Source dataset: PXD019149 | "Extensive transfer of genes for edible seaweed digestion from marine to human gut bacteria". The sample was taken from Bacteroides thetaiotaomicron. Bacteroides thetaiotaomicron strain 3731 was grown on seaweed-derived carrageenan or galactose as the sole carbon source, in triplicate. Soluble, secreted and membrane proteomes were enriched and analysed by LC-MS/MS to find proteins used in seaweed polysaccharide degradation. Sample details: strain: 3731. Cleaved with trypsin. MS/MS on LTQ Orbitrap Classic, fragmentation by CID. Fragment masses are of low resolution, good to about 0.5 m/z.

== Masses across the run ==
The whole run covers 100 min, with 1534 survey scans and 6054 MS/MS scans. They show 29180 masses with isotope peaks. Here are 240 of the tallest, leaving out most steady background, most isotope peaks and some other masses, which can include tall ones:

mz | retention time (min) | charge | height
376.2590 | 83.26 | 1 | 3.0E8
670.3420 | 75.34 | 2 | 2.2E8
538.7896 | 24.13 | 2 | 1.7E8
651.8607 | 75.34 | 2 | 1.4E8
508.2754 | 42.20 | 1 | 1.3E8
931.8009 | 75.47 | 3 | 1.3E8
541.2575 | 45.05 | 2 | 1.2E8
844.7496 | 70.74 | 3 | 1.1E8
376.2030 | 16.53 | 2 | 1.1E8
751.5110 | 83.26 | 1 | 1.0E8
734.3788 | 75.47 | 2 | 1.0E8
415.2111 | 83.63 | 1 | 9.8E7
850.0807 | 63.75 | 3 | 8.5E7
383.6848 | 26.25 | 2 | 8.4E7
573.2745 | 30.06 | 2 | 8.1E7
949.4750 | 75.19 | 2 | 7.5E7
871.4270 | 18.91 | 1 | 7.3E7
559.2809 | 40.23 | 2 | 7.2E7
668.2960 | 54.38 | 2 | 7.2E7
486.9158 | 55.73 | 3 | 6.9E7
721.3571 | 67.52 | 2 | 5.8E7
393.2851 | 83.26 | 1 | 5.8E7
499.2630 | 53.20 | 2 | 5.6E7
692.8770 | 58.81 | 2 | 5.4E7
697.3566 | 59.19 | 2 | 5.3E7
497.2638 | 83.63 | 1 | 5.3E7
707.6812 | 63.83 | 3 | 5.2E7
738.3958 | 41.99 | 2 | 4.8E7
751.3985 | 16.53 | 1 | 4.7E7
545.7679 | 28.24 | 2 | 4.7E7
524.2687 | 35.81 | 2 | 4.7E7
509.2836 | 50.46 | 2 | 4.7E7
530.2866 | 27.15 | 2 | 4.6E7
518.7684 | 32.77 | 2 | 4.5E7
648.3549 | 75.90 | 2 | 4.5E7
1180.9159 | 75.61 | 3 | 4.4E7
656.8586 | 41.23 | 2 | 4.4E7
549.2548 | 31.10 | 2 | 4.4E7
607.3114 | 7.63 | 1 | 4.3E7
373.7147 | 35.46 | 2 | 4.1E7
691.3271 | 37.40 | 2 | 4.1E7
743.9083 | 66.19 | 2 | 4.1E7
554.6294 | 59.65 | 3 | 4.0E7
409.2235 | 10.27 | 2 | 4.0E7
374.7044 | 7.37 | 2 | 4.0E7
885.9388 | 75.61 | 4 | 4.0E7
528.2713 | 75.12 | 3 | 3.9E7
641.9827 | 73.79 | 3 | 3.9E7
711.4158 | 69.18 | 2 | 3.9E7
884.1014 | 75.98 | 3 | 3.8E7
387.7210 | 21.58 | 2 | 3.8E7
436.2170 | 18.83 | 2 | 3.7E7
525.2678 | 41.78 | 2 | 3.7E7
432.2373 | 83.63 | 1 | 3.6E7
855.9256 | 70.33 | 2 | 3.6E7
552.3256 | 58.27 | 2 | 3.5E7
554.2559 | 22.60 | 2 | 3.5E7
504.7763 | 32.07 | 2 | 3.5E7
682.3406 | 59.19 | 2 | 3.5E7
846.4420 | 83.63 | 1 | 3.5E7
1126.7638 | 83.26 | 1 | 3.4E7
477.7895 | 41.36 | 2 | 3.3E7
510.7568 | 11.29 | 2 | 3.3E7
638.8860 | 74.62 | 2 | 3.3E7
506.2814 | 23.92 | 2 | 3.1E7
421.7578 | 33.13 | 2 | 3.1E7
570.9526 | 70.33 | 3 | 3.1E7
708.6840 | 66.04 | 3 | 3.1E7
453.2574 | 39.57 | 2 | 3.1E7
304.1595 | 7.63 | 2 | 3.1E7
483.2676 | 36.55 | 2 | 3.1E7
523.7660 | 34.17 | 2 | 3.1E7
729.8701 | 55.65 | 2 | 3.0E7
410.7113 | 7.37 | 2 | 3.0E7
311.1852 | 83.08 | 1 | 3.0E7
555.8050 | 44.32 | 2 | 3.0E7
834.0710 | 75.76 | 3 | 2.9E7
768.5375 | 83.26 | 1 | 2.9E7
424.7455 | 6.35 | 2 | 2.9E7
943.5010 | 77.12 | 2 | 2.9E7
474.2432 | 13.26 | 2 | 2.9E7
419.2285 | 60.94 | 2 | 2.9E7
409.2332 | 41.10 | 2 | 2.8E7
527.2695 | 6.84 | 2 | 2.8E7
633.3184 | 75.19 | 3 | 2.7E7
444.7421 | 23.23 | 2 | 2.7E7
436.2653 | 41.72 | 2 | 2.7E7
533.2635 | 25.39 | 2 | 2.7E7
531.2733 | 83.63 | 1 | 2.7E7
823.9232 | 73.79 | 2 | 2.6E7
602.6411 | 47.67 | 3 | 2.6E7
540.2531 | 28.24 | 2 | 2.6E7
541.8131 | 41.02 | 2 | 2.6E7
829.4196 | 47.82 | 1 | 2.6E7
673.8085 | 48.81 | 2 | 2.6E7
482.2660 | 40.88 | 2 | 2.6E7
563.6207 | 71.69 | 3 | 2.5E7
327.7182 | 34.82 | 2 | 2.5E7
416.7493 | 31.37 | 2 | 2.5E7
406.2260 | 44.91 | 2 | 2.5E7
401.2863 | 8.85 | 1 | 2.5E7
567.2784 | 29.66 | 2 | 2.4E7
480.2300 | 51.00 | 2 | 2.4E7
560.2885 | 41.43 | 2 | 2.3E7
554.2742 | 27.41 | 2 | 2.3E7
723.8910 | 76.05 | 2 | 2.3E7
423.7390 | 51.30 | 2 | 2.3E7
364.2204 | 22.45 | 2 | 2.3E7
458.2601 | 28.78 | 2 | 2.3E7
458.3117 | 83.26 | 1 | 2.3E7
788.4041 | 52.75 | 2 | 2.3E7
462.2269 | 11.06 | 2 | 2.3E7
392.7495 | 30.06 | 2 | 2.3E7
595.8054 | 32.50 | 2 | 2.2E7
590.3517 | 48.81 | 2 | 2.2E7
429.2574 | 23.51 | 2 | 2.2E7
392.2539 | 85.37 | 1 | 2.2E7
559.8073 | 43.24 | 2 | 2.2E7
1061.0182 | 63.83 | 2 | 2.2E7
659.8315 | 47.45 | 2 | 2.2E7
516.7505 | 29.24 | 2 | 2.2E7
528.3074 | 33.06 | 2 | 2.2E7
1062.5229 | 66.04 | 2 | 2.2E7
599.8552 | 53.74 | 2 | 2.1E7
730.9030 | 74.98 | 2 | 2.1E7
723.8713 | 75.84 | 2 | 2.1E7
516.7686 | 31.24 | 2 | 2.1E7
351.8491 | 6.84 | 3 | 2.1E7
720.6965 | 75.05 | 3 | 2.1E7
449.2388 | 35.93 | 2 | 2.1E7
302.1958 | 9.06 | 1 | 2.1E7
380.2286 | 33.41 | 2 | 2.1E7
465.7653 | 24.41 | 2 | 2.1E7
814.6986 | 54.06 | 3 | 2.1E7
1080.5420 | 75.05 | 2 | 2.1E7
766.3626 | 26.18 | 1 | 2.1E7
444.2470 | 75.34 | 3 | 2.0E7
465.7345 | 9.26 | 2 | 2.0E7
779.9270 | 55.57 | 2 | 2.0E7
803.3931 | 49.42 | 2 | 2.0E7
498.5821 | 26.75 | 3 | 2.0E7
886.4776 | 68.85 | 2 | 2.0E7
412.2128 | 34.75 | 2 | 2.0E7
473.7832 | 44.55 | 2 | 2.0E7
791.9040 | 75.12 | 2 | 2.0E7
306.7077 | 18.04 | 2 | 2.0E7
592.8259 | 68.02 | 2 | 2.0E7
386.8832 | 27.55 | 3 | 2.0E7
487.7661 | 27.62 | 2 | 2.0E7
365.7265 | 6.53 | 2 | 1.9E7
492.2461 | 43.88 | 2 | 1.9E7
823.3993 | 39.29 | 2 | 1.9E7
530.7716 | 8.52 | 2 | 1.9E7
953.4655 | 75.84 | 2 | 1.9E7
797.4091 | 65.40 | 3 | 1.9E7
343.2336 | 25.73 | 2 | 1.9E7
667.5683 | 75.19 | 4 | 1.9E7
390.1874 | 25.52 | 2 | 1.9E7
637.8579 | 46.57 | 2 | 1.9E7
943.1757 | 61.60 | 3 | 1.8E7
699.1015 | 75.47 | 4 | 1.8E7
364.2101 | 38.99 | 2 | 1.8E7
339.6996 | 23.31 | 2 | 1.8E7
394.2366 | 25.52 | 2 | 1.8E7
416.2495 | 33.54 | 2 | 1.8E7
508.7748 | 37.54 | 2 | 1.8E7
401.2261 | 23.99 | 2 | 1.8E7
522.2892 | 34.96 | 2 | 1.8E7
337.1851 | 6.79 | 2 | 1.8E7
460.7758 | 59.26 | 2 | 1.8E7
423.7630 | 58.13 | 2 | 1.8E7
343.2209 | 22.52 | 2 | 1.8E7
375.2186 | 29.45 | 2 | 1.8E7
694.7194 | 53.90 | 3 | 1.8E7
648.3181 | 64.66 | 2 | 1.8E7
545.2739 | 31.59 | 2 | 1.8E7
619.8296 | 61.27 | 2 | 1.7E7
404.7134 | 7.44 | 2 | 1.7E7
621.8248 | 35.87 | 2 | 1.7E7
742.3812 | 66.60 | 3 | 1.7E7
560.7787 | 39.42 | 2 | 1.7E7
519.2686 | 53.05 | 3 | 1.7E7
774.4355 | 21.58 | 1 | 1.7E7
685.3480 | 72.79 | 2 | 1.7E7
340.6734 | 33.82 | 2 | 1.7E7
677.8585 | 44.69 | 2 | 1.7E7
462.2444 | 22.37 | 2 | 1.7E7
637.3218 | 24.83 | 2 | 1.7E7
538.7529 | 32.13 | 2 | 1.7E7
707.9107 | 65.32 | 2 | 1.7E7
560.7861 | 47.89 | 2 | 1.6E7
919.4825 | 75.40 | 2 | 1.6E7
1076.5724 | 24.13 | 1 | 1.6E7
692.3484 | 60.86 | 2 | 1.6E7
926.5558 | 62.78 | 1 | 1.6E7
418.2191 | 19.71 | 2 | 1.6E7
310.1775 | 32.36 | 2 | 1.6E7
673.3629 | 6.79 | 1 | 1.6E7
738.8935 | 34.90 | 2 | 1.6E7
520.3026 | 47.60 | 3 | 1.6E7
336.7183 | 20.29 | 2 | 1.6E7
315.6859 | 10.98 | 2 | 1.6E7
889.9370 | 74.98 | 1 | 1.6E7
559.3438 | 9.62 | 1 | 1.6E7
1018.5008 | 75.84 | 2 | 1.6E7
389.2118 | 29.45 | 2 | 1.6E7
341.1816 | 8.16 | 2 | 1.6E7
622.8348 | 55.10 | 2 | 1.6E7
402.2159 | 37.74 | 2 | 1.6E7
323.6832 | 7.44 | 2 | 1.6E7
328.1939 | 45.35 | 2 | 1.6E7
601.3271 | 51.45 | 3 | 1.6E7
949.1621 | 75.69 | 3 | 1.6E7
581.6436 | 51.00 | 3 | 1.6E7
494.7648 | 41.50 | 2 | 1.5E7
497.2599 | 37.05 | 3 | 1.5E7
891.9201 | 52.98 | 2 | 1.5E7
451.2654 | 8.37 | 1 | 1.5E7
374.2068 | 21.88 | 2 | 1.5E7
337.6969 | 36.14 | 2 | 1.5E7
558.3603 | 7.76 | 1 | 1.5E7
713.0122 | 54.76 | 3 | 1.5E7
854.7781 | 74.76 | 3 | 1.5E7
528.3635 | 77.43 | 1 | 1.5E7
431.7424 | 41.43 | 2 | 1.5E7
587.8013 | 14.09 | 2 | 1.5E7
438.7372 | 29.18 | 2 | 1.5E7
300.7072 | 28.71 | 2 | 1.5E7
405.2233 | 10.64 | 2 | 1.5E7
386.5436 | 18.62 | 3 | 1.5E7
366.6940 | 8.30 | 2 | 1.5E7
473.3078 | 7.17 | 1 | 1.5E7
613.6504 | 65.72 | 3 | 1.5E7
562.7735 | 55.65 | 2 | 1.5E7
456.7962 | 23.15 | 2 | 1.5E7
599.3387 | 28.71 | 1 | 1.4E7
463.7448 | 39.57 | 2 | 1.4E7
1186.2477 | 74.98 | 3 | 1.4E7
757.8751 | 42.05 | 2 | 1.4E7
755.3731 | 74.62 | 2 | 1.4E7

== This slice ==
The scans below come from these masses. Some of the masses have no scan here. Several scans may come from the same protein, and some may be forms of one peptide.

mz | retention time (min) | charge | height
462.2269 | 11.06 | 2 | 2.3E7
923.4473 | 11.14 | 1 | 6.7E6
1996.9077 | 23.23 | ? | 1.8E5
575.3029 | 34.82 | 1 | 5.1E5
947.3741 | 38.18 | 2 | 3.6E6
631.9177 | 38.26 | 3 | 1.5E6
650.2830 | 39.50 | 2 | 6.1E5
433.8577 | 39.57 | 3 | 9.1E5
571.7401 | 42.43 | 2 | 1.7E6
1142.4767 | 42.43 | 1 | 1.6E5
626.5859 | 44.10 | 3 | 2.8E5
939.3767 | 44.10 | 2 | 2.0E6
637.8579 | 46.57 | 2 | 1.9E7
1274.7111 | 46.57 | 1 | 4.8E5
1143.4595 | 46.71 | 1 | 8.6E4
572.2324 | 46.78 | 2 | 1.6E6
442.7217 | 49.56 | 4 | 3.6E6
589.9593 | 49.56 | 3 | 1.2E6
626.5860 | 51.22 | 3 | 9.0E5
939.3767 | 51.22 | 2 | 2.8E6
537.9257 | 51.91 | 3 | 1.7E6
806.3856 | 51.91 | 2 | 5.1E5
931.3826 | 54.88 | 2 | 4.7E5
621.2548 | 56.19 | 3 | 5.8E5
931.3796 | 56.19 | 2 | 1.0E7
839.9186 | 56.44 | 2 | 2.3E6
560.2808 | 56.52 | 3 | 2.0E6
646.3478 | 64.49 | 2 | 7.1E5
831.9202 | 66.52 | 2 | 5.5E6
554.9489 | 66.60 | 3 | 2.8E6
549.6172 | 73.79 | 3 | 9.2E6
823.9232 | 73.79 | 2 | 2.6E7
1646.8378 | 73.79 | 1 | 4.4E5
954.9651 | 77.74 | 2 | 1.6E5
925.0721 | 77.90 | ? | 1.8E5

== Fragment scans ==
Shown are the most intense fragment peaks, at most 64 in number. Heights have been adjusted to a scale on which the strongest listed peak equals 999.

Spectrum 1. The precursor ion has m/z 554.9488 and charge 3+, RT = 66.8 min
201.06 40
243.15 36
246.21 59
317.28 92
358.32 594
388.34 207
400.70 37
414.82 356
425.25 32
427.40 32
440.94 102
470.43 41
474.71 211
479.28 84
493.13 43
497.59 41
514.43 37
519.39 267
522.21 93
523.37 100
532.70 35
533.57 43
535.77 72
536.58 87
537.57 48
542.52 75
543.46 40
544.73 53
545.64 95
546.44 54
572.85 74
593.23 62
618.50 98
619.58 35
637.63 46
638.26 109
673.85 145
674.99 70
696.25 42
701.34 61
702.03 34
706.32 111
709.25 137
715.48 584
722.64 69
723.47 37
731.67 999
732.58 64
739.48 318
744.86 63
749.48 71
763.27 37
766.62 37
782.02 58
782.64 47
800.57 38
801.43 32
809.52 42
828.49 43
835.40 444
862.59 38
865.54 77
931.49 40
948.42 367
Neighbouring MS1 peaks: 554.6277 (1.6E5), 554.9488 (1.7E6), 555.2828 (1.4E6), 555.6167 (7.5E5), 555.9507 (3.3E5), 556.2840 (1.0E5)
Call: ANPM(+15.99)YLELPVMAAAR
Probability correct: 0.99
From: Porin family protein (DW011_22290, A0A173TQS5)
Assigned peaks: y2 at 246.21, y3 at 317.28, y7++ at 358.32, y4 at 388.34, y8++ at 414.82, b8++ at 474.71, y9++ at 479.28, y5 at 519.39, b9++ at 523.37, b10++ at 572.85, b5 at 593.23, y6 at 618.50, y6 iso1 at 619.58, b11++ at 638.26, b12++ at 673.85, b6 at 706.32, b13++ at 709.25, y7 at 715.48, y13++ at 739.48, y8 at 828.49, b7 at 835.40, b8 at 948.42

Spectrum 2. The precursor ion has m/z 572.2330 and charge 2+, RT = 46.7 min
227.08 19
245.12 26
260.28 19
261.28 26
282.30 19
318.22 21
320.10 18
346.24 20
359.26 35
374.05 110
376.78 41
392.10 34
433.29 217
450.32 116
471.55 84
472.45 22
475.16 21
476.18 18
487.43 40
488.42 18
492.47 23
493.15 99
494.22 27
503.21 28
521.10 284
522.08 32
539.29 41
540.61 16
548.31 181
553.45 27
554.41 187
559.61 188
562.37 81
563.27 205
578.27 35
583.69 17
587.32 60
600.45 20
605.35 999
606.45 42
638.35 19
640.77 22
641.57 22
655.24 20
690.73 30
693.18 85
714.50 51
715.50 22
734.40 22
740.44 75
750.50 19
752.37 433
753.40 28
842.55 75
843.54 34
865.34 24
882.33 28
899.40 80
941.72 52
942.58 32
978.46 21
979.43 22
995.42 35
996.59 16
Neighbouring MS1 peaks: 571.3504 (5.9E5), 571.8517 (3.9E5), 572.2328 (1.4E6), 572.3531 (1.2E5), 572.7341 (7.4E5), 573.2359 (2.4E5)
Call: EDFFGDN(+0.98)GGGK
Probability correct: 0.98
From: Porin family protein (DW011_22290, A0A173TQS5)
Assigned peaks: b2 at 245.12, y3 at 261.28, y4 at 318.22, y8++ at 376.78, b3 at 392.10, y5 at 433.29, y9++ at 450.32, b4 at 539.29, y6 at 548.31, precursor-H2O++ at 563.27, b5-H2O at 578.27, y7-H2O at 587.32, y7 at 605.35, y7 iso1 at 606.45, b6-H2O at 693.18, y8-H2O at 734.40, y8 at 752.37, y8 iso1 at 753.40, b8-H2O at 865.34, y9-NH3 at 882.33, y9 at 899.40, b10-H2O at 979.43

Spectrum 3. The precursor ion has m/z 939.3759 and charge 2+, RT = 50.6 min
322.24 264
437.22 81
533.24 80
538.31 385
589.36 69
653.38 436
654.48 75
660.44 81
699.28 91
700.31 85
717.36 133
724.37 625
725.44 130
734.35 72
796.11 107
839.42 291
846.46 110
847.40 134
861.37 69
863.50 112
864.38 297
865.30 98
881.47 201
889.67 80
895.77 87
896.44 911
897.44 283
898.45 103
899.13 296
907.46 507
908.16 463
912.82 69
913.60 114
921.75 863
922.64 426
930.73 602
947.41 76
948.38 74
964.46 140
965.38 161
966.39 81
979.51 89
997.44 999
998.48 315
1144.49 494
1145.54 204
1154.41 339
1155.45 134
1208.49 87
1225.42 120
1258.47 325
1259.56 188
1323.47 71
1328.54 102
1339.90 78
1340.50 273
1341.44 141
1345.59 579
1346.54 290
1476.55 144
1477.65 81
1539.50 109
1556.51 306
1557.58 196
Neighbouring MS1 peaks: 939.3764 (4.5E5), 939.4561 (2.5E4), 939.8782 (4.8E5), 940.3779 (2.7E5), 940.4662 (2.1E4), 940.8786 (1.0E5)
Call: VGMNMSNFTGDADTDM(+15.99)R
Probability correct: 0.99
From: Porin family protein (DW011_22290, A0A173TQS5)
Assigned peaks: y2 at 322.24, y3 at 437.22, b5 at 533.24, y4 at 538.31, y5 at 653.38, y5 iso1 at 654.48, b7-NH3 at 717.36, y6 at 724.37, y6 iso1 at 725.44, b7 at 734.35, y14++ at 796.11, y7 at 839.42, y15++ at 861.37, b8-H2O at 863.50, b8-NH3 at 864.38, b8-NH3 iso1 at 865.30, b8 at 881.47, y8 at 896.44, y8 iso1 at 897.44, precursor-H2O++ at 930.73, b9-H2O at 964.46, b9-NH3 at 965.38, b9-NH3 iso1 at 966.39, y9-H2O at 979.51, y9 at 997.44, y9 iso1 at 998.48, y10 at 1144.49, y10 iso1 at 1145.54, b11 at 1154.41, b11 iso1 at 1155.45, b12-NH3 at 1208.49, b12 at 1225.42, y11 at 1258.47, y11 iso1 at 1259.56, b13-NH3 at 1323.47, y12-NH3 at 1328.54, b13 at 1340.50, b13 iso1 at 1341.44, y12 at 1345.59, y12 iso1 at 1346.54, y13 at 1476.55, y13 iso1 at 1477.65, b15 at 1556.51, b15 iso1 at 1557.58

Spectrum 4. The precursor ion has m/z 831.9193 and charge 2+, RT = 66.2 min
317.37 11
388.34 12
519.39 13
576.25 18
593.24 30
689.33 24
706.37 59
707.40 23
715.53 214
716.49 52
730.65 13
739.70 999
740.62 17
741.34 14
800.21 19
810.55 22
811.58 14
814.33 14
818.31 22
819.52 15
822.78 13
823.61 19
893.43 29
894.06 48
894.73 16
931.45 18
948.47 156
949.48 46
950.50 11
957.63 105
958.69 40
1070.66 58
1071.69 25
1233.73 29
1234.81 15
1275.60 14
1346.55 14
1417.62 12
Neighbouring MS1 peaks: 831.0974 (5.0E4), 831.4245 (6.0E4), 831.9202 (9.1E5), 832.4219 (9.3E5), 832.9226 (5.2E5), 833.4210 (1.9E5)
The same neutral mass as scan 1, in a different charge state. The peaks in common include scan 1's b5, b6, b8, y7 and y13++.
Call: ANPM(+15.99)YLELPVMAAAR
Probability correct: 0.99
From: Porin family protein (DW011_22290, A0A173TQS5)
Assigned peaks: b5-NH3 at 576.25, b5 at 593.24, b6-NH3 at 689.33, b6 at 706.37, b6 iso1 at 707.40, y7 at 715.53, y7 iso1 at 716.49, y13++ at 739.70, y8-H2O at 810.55, b7-NH3 at 818.31, b8 at 948.47, b8 iso1 at 949.48, y9 at 957.63, y9 iso1 at 958.69, y10 at 1070.66, y10 iso1 at 1071.69, y11 at 1233.73, y11 iso1 at 1234.81

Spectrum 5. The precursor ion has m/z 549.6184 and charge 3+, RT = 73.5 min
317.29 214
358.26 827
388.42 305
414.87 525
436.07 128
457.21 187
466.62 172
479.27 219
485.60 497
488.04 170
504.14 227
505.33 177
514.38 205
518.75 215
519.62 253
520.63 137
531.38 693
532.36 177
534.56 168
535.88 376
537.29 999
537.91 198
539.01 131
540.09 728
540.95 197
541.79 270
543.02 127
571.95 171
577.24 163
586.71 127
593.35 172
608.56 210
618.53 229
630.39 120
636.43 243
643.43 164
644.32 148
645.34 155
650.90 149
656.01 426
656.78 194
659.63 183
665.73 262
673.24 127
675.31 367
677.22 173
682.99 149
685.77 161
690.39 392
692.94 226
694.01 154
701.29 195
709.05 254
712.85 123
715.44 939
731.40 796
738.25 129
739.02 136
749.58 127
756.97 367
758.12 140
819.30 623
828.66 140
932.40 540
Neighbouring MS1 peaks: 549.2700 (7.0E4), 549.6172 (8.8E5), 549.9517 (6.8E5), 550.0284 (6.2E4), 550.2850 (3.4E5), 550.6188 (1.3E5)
Compared with scan 4, this peptide measures about 15.99 Da lighter. Recurring here: scan 4's y7. Shifted by that mass, divided by the ion's charge: that scan's b5 to 577.24, b6 to 690.39, b8 to 932.40, y13++ to 731.40.
Call: ANPMYLELPVMAAAR
Probability correct: 0.99
From: Porin family protein (DW011_22290, A0A173TQS5)
Assigned peaks: y3 at 317.29, y7++ at 358.26, y4 at 388.42, y8++ at 414.87, y9++ at 479.27, y10++ at 535.88, b5 at 577.24, y6 at 618.53, b11++ at 630.39, y12++ at 682.99, b6 at 690.39, y7 at 715.44, y13++ at 731.40, b7 at 819.30, y8 at 828.66, b8 at 932.40

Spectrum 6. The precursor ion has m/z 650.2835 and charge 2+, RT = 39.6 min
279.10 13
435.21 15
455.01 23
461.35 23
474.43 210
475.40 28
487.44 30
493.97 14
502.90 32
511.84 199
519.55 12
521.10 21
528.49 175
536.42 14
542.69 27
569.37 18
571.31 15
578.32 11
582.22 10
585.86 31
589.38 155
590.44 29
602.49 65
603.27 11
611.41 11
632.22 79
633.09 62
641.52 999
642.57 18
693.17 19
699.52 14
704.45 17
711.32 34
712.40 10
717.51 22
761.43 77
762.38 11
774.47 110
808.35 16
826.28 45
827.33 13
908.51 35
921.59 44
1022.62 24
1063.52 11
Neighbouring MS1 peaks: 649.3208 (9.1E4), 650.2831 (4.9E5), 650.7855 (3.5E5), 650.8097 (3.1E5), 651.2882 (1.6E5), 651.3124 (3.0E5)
Compared with scan 2, this peptide measures about 156.10 Da heavier. Shifted by that mass, divided by the ion's charge: that scan's y4 to 474.43 (y5 here), y5 to 589.38 (y6 here), y7 to 761.43 (y8 here), y8 to 908.51 (y9 here), y8++ to 455.01 (y9++ here).
Call: EDFFGDN(+0.98)GGGKR
Probability correct: 0.99
From: Porin family protein (DW011_22290, A0A173TQS5)
Assigned peaks: y9++ at 455.01, y5 at 474.43, y5 iso1 at 475.40, y10++ at 528.49, y11++ at 585.86, y6 at 589.38, y6 iso1 at 590.44, precursor-H2O++ at 641.52, b6 at 711.32, b6 iso1 at 712.40, y8 at 761.43, y8 iso1 at 762.38, b7 at 826.28, b7 iso1 at 827.33, y9 at 908.51

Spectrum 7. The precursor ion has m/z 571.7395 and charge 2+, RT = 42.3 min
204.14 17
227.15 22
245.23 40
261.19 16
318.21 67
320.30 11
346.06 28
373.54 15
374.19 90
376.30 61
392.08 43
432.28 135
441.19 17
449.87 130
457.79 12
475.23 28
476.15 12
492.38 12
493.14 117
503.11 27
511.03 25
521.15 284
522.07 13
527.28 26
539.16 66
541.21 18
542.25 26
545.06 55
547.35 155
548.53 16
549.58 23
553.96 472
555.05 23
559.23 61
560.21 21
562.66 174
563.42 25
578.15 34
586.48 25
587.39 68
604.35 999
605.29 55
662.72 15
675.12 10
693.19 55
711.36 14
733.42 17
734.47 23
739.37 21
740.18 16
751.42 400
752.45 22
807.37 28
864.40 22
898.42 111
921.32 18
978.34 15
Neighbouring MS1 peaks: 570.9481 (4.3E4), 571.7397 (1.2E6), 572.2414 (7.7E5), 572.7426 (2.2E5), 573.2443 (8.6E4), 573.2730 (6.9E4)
Against scan 2, this peptide measures about 0.99 Da lighter. The peaks in common include that scan's b2, b3, b4, y3, y4, y8++ and y9++.
Call: EDFFGDNGGGK
Probability correct: 0.99
From: Porin family protein (DW011_22290, A0A173TQS5)
Assigned peaks: y2 at 204.14, b2-H2O at 227.15, b2 at 245.23, y3 at 261.19, y4 at 318.21, b3-H2O at 374.19, y8++ at 376.30, b3 at 392.08, y5 at 432.28, y9++ at 449.87, b4-H2O at 521.15, b4-H2O iso1 at 522.07, b4 at 539.16, y6 at 547.35, y6 iso1 at 548.53, precursor-H2O++ at 562.66, y7-NH3 at 587.39, y7 at 604.35, y7 iso1 at 605.29, b6 at 711.36, y8 at 751.42, y8 iso1 at 752.45, b7-H2O at 807.37, b8-H2O at 864.40, y9 at 898.42

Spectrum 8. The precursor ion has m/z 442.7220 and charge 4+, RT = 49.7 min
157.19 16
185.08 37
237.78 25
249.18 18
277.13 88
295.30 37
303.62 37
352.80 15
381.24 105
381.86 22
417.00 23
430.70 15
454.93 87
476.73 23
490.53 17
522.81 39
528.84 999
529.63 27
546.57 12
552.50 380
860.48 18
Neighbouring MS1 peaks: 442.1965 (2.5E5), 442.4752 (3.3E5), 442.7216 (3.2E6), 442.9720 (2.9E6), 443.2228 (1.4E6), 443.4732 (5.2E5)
Call: IAGVKEDFFGDN(+0.98)GGGKR
Probability correct: 0.95
From: Porin family protein (DW011_22290, A0A173TQS5)
Assigned peaks: b2 at 185.08, y5++ at 237.78, y6++ at 295.30, y9+++ at 303.62, y8++ at 381.24, y4 at 417.00, y9++ at 454.93, y13+++ at 476.73, y16+++ at 552.50, b8 at 860.48

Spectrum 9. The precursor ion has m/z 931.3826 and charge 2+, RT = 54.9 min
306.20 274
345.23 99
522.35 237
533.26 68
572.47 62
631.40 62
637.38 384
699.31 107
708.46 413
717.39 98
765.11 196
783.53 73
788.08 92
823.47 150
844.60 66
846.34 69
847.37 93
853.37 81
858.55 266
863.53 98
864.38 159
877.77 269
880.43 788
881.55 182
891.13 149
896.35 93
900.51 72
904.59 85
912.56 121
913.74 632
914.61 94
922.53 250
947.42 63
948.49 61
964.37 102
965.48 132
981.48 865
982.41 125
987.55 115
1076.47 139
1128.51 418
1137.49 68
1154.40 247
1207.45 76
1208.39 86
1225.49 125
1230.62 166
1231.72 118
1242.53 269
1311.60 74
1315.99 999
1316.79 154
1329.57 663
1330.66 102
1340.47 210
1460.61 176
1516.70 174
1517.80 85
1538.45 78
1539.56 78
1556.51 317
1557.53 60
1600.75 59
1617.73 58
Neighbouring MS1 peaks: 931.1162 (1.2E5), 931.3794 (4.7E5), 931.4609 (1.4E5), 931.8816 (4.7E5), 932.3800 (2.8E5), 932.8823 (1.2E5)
Compared with scan 3, the neutral mass is about 15.99 Da lighter. The peaks in common include that scan's b5, b11, b12, b13 and b15. Moved by the same mass: that scan's y2 to 306.20, y4 to 522.35, y5 to 637.38, y6 to 708.46, y7 to 823.47.
Call: VGMNMSNFTGDADTDMR
Probability correct: 0.99
From: Porin family protein (DW011_22290, A0A173TQS5)
Assigned peaks: y2 at 306.20, y4 at 522.35, b5 at 533.26, y5 at 637.38, y6 at 708.46, b7-NH3 at 717.39, y14++ at 788.08, y7 at 823.47, y15++ or a8 at 853.37, b8-H2O or y8-NH3 at 863.53, b8-NH3 at 864.38, y8 at 880.43, precursor-H2O++ at 922.53, b9-H2O or y9-NH3 at 964.37, b9-NH3 at 965.48, y9 at 981.48, y10 at 1128.51, b11-NH3 at 1137.49, b11 at 1154.40, b12-H2O at 1207.45, b12-NH3 at 1208.39, b12 at 1225.49, y11 at 1242.53, y12-H2O at 1311.60, y12 at 1329.57, y12 iso1 at 1330.66, b13 at 1340.47, y13 at 1460.61, b15-H2O at 1538.45, b15 at 1556.51, b15 iso1 at 1557.53

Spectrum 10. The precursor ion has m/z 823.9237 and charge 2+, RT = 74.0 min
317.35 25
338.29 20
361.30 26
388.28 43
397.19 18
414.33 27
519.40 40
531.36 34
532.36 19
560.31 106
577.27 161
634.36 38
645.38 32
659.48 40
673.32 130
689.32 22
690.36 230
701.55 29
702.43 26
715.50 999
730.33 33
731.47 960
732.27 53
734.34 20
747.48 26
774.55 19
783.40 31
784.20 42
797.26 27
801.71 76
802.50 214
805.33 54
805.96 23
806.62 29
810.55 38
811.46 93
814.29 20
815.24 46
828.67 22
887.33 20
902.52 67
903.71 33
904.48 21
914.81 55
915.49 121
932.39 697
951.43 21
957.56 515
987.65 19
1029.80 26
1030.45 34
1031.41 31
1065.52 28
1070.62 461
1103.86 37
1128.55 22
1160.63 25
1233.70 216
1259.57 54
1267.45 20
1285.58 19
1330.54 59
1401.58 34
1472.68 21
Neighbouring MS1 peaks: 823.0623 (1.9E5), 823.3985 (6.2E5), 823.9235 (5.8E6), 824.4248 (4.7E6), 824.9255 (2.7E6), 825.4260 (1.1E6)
Same neutral mass as scan 5, at another charge. The peaks in common include that scan's b5, b6, b8, y3, y4, y7 and y13++.
Call: ANPMYLELPVMAAAR
Probability correct: 0.99
From: Porin family protein (DW011_22290, A0A173TQS5)
Assigned peaks: y3 at 317.35, y4 at 388.28, b4-NH3 at 397.19, b4 at 414.33, y5 at 519.40, b5-NH3 at 560.31, b5 at 577.27, b6-NH3 at 673.32, b6 at 690.36, y7 at 715.50, y13++ at 731.47, b7-NH3 at 802.50, y8-H2O at 810.55, y8-NH3 at 811.46, b8-NH3 at 915.49, b8 at 932.39, y9 at 957.56, y10 at 1070.62, b10 at 1128.55, y11 at 1233.70, b11 at 1259.57, b12 at 1330.54, b13 at 1401.58, b14 at 1472.68

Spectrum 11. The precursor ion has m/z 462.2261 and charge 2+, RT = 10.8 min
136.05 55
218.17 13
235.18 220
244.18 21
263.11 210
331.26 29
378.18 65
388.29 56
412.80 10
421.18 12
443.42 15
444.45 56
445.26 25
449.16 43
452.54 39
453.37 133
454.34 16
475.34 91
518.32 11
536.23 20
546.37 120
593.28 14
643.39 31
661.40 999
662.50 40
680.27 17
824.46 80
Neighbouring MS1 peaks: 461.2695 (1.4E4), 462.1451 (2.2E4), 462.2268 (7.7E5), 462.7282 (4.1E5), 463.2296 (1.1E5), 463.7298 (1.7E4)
Call: VYDASGSPK
Probability correct: 0.99
From: Porin family protein (DW011_22290, A0A173TQS5)
Assigned peaks: immonium Y at 136.05, a2 at 235.18, y2 at 244.18, b2 at 263.11, y3 at 331.26, b3 at 378.18, y4 at 388.29, b4 at 449.16, precursor-H2O++ at 453.37, y5 at 475.34, b5-H2O at 518.32, b5 at 536.23, y6 at 546.37, b6 at 593.28, y7-H2O at 643.39, y7 at 661.40, y7 iso1 at 662.50, b7 at 680.27, y8 at 824.46

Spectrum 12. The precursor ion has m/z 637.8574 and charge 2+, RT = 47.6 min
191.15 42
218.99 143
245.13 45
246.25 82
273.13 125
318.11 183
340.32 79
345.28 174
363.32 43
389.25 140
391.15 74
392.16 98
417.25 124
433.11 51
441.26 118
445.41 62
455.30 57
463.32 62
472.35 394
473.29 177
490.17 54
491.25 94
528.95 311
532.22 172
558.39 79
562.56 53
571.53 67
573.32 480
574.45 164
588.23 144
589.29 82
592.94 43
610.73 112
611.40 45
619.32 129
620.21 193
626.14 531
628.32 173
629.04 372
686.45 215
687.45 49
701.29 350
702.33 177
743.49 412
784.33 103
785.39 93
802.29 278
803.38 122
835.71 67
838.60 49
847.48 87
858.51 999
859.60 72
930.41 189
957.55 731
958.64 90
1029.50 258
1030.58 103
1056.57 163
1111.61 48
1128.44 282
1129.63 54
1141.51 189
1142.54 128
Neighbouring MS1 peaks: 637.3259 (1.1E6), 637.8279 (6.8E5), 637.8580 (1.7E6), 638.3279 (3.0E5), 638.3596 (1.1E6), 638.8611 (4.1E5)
Call: FAVVDGQNVVVK
Probability correct: 0.99
From: Porin family protein (DW011_22290, A0A173TQS5)
Assigned peaks: a2 at 191.15, b2 at 218.99, y2 at 246.25, b3 at 318.11, y3 at 345.28, a4 at 389.25, b4 at 417.25, y10++ at 528.95, b5 at 532.22, y5 at 558.39, b6 at 589.29, precursor-H2O++ at 629.04, y6 at 686.45, y6 iso1 at 687.45, y7 at 743.49, y8 at 858.51, y8 iso1 at 859.60, b9 at 930.41, y9 at 957.55, y9 iso1 at 958.64, b10 at 1029.50, b10 iso1 at 1030.58, y10 at 1056.57, b11-NH3 at 1111.61, b11 at 1128.44, b11 iso1 at 1129.63

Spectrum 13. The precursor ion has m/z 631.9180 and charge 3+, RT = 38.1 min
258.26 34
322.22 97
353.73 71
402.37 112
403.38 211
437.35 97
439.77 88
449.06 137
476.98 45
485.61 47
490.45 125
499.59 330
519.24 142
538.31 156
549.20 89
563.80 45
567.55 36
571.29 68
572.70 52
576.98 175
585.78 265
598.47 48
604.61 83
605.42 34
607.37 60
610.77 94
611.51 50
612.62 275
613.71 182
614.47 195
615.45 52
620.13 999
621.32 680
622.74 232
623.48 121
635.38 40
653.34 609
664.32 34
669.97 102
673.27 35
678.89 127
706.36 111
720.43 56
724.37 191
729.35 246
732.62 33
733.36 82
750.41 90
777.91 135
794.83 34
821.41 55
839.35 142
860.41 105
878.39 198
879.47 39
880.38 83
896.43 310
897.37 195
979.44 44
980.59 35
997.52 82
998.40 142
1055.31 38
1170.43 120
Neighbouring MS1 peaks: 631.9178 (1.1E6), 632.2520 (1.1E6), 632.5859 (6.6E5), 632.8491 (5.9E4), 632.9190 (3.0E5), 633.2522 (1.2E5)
Against scan 3, the neutral mass is about 15.99 Da heavier. Recurring here: scan 3's y2, y3, y4, y5, y6, y7, y8 and y9. Shifted by that mass: that scan's b5 to 549.20, b7 to 750.41, b11 to 1170.43.
Call: VGMNM(+15.99)SNFTGDADTDM(+15.99)R
Probability correct: 0.65
Other possibilities: VGM(+15.99)NMSNFTGDADTDM(+15.99)R [0.35]
Localization is not certain.
From: Porin family protein (DW011_22290, A0A173TQS5)
Assigned peaks under the best match: y2 at 322.22, b4 at 402.37, y3 at 437.35, y8-H2O++ at 439.77, y8++ or b8++ at 449.06, y9-H2O++ at 490.45, y9++ or b9++ at 499.59, b10-H2O++ at 519.24, y4 at 538.31, b5 at 549.20, y10-H2O++ at 563.80, y10++ at 572.70, b11-H2O++ at 576.98, b11++ at 585.78, y5-H2O at 635.38, y5 at 653.34, y12-H2O++ at 664.32, b13-H2O++ at 669.97, y12++ at 673.27, b13++ at 678.89, y6-H2O at 706.36, b14-H2O++ at 720.43, y6 at 724.37, b14++ at 729.35, b7-NH3 at 733.36, b7 at 750.41, b15-H2O++ at 777.91, y14-H2O++ at 794.83, y7-H2O at 821.41, y7 at 839.35, b16++ or y15-H2O++ at 860.41, y8-H2O at 878.39, y8-H2O iso1 at 879.47, b8-NH3 at 880.38, y8 at 896.43, y9-H2O at 979.44, y9-H2O iso1 at 980.59, y9 at 997.52, b9 at 998.40, b11 at 1170.43

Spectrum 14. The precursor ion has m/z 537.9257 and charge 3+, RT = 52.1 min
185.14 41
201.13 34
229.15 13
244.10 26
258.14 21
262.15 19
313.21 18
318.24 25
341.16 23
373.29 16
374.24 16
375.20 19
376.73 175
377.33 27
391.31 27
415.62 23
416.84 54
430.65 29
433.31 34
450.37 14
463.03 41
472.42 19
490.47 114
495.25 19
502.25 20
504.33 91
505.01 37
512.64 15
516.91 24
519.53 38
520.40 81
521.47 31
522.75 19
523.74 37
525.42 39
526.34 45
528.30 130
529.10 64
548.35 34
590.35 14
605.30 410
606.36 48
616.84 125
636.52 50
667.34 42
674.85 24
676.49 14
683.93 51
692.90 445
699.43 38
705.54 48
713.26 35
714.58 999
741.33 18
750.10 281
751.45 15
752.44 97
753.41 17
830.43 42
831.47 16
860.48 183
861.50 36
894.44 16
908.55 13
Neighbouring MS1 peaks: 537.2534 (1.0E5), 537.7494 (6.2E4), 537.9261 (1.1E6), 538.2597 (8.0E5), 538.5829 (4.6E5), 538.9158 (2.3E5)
Against scan 8, this peptide measures about 156.10 Da lighter. Recurring here: scan 8's b2 and b8. Shifted by that mass, divided by the ion's charge: that scan's y9++ to 376.73 (y8++ here).
Call: IAGVKEDFFGDN(+0.98)GGGK
Probability correct: 0.95
From: Porin family protein (DW011_22290, A0A173TQS5)
Assigned peaks: b2 at 185.14, y4 at 318.24, b4 at 341.16, y8++ at 376.73, y5 at 433.31, b9++ at 504.33, y6 at 548.35, y7 at 605.30, y7 iso1 at 606.36, y12++ at 636.52, y14++ at 714.58, y15++ at 750.10, y8 at 752.44, y8 iso1 at 753.41, b8 at 860.48, b8 iso1 at 861.50

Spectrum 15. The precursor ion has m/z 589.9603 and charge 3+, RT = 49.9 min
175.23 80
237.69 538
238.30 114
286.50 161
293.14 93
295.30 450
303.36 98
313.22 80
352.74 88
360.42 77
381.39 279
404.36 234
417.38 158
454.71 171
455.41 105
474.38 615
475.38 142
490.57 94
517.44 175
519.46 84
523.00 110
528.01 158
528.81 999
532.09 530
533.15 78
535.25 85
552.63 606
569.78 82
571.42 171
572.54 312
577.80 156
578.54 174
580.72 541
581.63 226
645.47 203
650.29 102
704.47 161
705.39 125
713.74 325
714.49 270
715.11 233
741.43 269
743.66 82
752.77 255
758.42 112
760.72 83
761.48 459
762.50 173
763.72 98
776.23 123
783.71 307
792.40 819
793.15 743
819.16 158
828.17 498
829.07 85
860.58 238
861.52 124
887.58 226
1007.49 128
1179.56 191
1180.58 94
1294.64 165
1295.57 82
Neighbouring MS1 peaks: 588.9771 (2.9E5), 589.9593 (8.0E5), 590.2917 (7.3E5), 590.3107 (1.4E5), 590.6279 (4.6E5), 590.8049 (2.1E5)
Same neutral mass as scan 8, at another charge and at about the same time. The peaks in common include that scan's b8, y4, y5++, y6++, y8++, y9++ and y16+++.
Call: IAGVKEDFFGDN(+0.98)GGGKR
Probability correct: 0.98
From: Porin family protein (DW011_22290, A0A173TQS5)
Assigned peaks: y1 at 175.23, y5++ at 237.69, y6++ at 295.30, y2 at 303.36, a4 at 313.22, y7++ or y10+++ at 352.74, y3 at 360.42, y8++ at 381.39, y4 at 417.38, y9++ at 454.71, y5 at 474.38, y5 iso1 at 475.38, y10-H2O++ at 519.46, b16+++ at 532.09, y16+++ at 552.63, y6-H2O at 571.42, y12++ at 650.29, y7 at 704.47, y13++ at 714.49, y8 at 761.48, y8 iso1 at 762.50, y15++ at 792.40, y16-H2O++ at 819.16, y16++ at 828.17, b8 at 860.58, b8 iso1 at 861.52, b9 at 1007.49, b11 at 1179.56, b11 iso1 at 1180.58, b12 at 1294.64, b12 iso1 at 1295.57

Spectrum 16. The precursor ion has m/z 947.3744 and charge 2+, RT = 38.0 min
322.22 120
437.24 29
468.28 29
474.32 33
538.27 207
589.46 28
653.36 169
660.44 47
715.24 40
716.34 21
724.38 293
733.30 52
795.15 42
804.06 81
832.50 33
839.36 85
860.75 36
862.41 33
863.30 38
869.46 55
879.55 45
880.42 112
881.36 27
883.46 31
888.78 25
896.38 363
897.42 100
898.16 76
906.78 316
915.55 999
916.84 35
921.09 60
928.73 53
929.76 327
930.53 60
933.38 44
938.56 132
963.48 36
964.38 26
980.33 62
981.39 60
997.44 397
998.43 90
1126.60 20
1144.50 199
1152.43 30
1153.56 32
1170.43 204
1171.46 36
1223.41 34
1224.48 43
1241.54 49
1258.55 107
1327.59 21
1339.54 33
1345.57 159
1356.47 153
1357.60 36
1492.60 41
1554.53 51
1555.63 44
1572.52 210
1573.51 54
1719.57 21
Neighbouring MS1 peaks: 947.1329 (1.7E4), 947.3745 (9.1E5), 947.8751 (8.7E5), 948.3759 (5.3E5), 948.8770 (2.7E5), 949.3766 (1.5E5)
Compared with scan 3, the neutral mass is about 16.00 Da heavier. Shared peaks include that scan's y5, y6, y7, y8, y9, y10, y11 and y12. Shifted by that mass: that scan's b8 to 897.42, b11 to 1170.43, b13 to 1356.47, b15 to 1572.52, y13 to 1492.60.
Call: VGMNM(+15.99)SNFTGDADTDM(+15.99)R
Probability correct: 0.95
Other possibilities: VGM(+15.99)NMSNFTGDADTDM(+15.99)R [0.05]
Localization is not certain.
From: Porin family protein (DW011_22290, A0A173TQS5)
Assigned peaks under the best match: y2 at 322.22, y3 at 437.24, y4 at 538.27, y5 at 653.36, y6 at 724.38, b7-NH3 at 733.30, y14++ at 804.06, y7 at 839.36, b8-NH3 at 880.42, b8-NH3 iso1 at 881.36, y8 at 896.38, b8 at 897.42, precursor-H2O++ at 938.56, y9 at 997.44, y10-H2O at 1126.60, y10 at 1144.50, b11-H2O at 1152.43, b11-NH3 at 1153.56, b11 at 1170.43, b11 iso1 at 1171.46, b12-NH3 at 1224.48, y11 at 1258.55, y12-H2O at 1327.59, b13-NH3 at 1339.54, y12 at 1345.57, b13 at 1356.47, b13 iso1 at 1357.60, y13 at 1492.60, b15-H2O at 1554.53, b15 at 1572.52, b15 iso1 at 1573.51, b16 at 1719.57

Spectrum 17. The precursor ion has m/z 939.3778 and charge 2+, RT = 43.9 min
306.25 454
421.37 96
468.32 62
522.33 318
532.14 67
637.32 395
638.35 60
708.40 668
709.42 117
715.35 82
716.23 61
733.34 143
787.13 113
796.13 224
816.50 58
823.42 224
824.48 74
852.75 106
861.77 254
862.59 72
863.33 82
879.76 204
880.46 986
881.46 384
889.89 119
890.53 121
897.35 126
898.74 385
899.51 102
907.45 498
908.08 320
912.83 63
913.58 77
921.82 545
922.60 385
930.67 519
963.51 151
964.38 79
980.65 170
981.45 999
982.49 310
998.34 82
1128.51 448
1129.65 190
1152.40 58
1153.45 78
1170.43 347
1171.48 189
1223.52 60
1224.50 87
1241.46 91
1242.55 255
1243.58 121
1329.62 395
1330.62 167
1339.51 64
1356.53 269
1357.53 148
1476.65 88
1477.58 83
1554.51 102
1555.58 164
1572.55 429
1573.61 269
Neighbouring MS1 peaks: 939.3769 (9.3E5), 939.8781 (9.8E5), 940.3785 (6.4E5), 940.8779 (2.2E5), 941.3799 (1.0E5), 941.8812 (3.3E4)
Against scan 16, this peptide measures about 15.99 Da lighter. The peaks in common include that scan's b8, b11, b13 and b15. Moved by the same mass: scan 16's y2 to 306.25, y3 to 421.37, y4 to 522.33, y5 to 637.32, y6 to 708.40.
Call: VGMNM(+15.99)SNFTGDADTDMR
Probability correct: 0.85
Other possibilities: VGM(+15.99)NMSNFTGDADTDMR [0.10]
Localization is not certain.
From: Porin family protein (DW011_22290, A0A173TQS5)
Assigned peaks under the best match: y2 at 306.25, y3 at 421.37, y4 at 522.33, b5-NH3 at 532.14, y5 at 637.32, y5 iso1 at 638.35, y6 at 708.40, y6 iso1 at 709.42, b7-NH3 at 733.34, y14++ at 796.13, y7 at 823.42, y7 iso1 at 824.48, y8-NH3 at 863.33, y8 at 880.46, y8 iso1 at 881.46, y16++ at 889.89, b8 at 897.35, precursor-H2O++ at 930.67, y9-H2O at 963.51, y9 at 981.45, y9 iso1 at 982.49, b9 at 998.34, y10 at 1128.51, y10 iso1 at 1129.65, b11-H2O at 1152.40, b11-NH3 at 1153.45, b11 at 1170.43, b11 iso1 at 1171.48, b12-H2O at 1223.52, b12-NH3 at 1224.50, b12 at 1241.46, y11 at 1242.55, y11 iso1 at 1243.58, y12 at 1329.62, y12 iso1 at 1330.62, b13-NH3 at 1339.51, b13 at 1356.53, b13 iso1 at 1357.53, y13 at 1476.65, y13 iso1 at 1477.58, b15-NH3 at 1555.58, b15 at 1572.55

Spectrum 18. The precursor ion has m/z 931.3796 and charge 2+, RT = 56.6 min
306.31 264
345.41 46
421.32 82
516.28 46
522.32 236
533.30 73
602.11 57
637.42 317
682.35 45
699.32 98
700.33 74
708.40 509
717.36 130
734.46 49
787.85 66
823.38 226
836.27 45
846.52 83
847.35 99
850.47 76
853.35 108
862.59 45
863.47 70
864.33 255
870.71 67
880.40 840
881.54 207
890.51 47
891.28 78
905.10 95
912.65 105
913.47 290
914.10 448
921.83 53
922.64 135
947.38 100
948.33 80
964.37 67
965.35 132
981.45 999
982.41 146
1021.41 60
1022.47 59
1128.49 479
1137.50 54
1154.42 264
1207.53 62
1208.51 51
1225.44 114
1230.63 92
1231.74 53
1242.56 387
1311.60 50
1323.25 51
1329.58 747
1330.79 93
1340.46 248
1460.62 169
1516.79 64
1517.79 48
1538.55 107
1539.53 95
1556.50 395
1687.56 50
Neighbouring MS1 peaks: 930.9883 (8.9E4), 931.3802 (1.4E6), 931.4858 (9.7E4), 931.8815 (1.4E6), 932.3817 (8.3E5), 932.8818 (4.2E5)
Same precursor as scan 9, but 2 min later. Recurring here: scan 9's y7, y8, y9, y10, y11, y12, y13 and y14++.
Call: VGMNMSNFTGDADTDMR
Probability correct: 0.99
From: Porin family protein (DW011_22290, A0A173TQS5)
Assigned peaks: y2 at 306.31, y3 at 421.32, b5-NH3 at 516.28, y4 at 522.32, b5 at 533.30, y5 at 637.42, y6 at 708.40, b7-NH3 at 717.36, b7 at 734.46, y14++ at 787.85, y7 at 823.38, y15++ or a8 at 853.35, b8-NH3 at 864.33, y8 at 880.40, y8 iso1 at 881.54, precursor-H2O++ at 922.64, b9-NH3 at 965.35, y9 at 981.45, b10-H2O at 1021.41, y10 at 1128.49, b11-NH3 at 1137.50, b11 at 1154.42, b12-H2O at 1207.53, b12 or y11-NH3 at 1225.44, y11 at 1242.56, y12-H2O at 1311.60, y12 at 1329.58, b13 at 1340.46, y13 at 1460.62, b15-H2O at 1538.55, b15-H2O iso1 at 1539.53, b15 at 1556.50

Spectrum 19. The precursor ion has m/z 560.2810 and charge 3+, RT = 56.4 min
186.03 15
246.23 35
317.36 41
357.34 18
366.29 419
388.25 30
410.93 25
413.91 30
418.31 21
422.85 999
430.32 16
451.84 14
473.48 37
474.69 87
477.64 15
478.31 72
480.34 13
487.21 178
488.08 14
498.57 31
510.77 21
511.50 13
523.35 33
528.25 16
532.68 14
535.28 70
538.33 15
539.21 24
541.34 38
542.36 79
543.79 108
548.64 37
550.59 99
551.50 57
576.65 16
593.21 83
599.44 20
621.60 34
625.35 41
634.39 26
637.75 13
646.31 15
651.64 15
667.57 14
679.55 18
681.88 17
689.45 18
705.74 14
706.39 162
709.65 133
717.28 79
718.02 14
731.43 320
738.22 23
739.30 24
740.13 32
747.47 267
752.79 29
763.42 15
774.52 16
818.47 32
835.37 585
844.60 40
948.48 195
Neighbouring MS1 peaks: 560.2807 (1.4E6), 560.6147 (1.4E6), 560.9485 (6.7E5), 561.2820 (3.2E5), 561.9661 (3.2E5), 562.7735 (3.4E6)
Relative to scan 1, the neutral mass is about 16.00 Da heavier. Shared peaks include that scan's b6, b7, b8, b8++, b9++, y2, y3 and y4. Shifted by that mass, divided by the ion's charge: scan 1's b13++ to 717.28, y5 to 535.28, y6 to 634.39, y7 to 731.43, y7++ to 366.29.
Call: ANPM(+15.99)YLELPVM(+15.99)AAAR
Probability correct: 0.99
From: Porin family protein (DW011_22290, A0A173TQS5)
Assigned peaks: y2 at 246.23, y3 at 317.36, y7++ at 366.29, y4 at 388.25, b7++ at 418.31, y8++ at 422.85, b8++ at 474.69, y9-H2O++ at 478.31, y9++ at 487.21, b9++ at 523.35, y5 at 535.28, y10++ at 543.79, b5 at 593.21, y11++ at 625.35, y6 at 634.39, b6 at 706.39, b13++ at 717.28, y7 at 731.43, y13++ at 747.47, b7 at 835.37, y8 at 844.60, b8 at 948.48

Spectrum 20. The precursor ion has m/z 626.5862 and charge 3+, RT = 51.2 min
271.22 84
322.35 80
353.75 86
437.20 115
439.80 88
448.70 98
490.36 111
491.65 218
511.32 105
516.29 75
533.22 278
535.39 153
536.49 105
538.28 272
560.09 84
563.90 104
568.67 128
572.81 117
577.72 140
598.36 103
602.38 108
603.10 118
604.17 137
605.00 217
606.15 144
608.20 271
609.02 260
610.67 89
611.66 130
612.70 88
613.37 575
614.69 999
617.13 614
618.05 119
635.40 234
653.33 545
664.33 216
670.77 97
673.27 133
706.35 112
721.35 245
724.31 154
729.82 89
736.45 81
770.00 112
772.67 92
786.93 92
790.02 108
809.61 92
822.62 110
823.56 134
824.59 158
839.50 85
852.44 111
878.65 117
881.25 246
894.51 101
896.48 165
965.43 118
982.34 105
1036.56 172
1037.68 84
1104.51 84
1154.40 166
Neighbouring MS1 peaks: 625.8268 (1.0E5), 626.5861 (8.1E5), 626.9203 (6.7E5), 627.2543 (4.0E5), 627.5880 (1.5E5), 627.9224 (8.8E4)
Same neutral mass as scan 3, in a different charge state. Shared peaks include scan 3's b11, y2, y3, y4, y5, y6, y7 and y8.
Call: VGMNMSNFTGDADTDM(+15.99)R
Probability correct: 0.99
From: Porin family protein (DW011_22290, A0A173TQS5)
Assigned peaks: y2 at 322.35, y3 at 437.20, y8++ at 448.70, b9++ at 491.65, b5-NH3 at 516.29, b5 at 533.22, y4 at 538.28, y10++ at 572.81, b11++ at 577.72, b12++ at 613.37, y5 at 653.33, b13++ at 670.77, y12++ at 673.27, y6-H2O or a7 at 706.35, b14++ at 721.35, y6 at 724.31, b15-H2O++ at 770.00, y7 at 839.50, b16++ or y15-H2O++ at 852.44, y8 at 896.48, b9 at 982.34, b11 at 1154.40

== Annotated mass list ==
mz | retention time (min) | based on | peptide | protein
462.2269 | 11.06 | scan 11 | VYDASGSPK | Porin family protein (A0A173TQS5)
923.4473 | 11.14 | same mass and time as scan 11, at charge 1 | VYDASGSPK | Porin family protein (A0A173TQS5)
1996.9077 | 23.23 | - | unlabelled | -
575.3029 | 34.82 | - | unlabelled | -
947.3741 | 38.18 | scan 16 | VGMNM(+15.99)SNFTGDADTDM(+15.99)R (site uncertain) | Porin family protein (A0A173TQS5)
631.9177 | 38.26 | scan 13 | VGMNM(+15.99)SNFTGDADTDM(+15.99)R (site uncertain) | Porin family protein (A0A173TQS5)
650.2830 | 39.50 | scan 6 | EDFFGDN(+0.98)GGGKR | Porin family protein (A0A173TQS5)
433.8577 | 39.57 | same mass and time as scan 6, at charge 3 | EDFFGDN(+0.98)GGGKR | Porin family protein (A0A173TQS5)
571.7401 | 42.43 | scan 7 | EDFFGDNGGGK | Porin family protein (A0A173TQS5)
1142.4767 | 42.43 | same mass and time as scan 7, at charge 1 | EDFFGDNGGGK | Porin family protein (A0A173TQS5)
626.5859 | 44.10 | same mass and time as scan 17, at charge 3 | VGMNM(+15.99)SNFTGDADTDMR (site uncertain) | Porin family protein (A0A173TQS5)
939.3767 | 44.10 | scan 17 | VGMNM(+15.99)SNFTGDADTDMR (site uncertain) | Porin family protein (A0A173TQS5)
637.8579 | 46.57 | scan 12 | FAVVDGQNVVVK | Porin family protein (A0A173TQS5)
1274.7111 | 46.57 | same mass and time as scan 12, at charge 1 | FAVVDGQNVVVK | Porin family protein (A0A173TQS5)
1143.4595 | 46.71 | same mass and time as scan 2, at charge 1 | EDFFGDN(+0.98)GGGK | Porin family protein (A0A173TQS5)
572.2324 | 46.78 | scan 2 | EDFFGDN(+0.98)GGGK | Porin family protein (A0A173TQS5)
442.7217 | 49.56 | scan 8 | IAGVKEDFFGDN(+0.98)GGGKR | Porin family protein (A0A173TQS5)
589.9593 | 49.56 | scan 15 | IAGVKEDFFGDN(+0.98)GGGKR | Porin family protein (A0A173TQS5)
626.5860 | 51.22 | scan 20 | VGMNMSNFTGDADTDM(+15.99)R | Porin family protein (A0A173TQS5)
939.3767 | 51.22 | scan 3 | VGMNMSNFTGDADTDM(+15.99)R | Porin family protein (A0A173TQS5)
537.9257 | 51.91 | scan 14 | IAGVKEDFFGDN(+0.98)GGGK | Porin family protein (A0A173TQS5)
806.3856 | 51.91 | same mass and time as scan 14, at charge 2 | IAGVKEDFFGDN(+0.98)GGGK | Porin family protein (A0A173TQS5)
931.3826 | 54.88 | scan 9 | VGMNMSNFTGDADTDMR | Porin family protein (A0A173TQS5)
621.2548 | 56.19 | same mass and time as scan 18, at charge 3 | VGMNMSNFTGDADTDMR | Porin family protein (A0A173TQS5)
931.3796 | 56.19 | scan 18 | VGMNMSNFTGDADTDMR | Porin family protein (A0A173TQS5)
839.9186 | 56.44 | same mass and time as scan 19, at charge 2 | ANPM(+15.99)YLELPVM(+15.99)AAAR | Porin family protein (A0A173TQS5)
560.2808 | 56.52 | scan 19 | ANPM(+15.99)YLELPVM(+15.99)AAAR | Porin family protein (A0A173TQS5)
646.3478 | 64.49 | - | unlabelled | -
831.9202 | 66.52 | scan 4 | ANPM(+15.99)YLELPVMAAAR | Porin family protein (A0A173TQS5)
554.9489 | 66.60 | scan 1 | ANPM(+15.99)YLELPVMAAAR | Porin family protein (A0A173TQS5)
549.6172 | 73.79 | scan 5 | ANPMYLELPVMAAAR | Porin family protein (A0A173TQS5)
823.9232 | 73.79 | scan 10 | ANPMYLELPVMAAAR | Porin family protein (A0A173TQS5)
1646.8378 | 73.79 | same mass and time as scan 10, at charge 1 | ANPMYLELPVMAAAR | Porin family protein (A0A173TQS5)
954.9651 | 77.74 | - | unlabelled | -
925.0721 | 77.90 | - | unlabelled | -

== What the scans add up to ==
- Scans 1, 2, 3, 4, 5, 6, 7, 8, 9, 10, 11, 12, 13, 14, 15, 16, 17, 18, 19 and 20: 8 peptides of Porin family protein (DW011_22290, A0A173TQS5). These scans cover residues 27-43, 80-106, 121-137 and 166-174 of its 186 residues.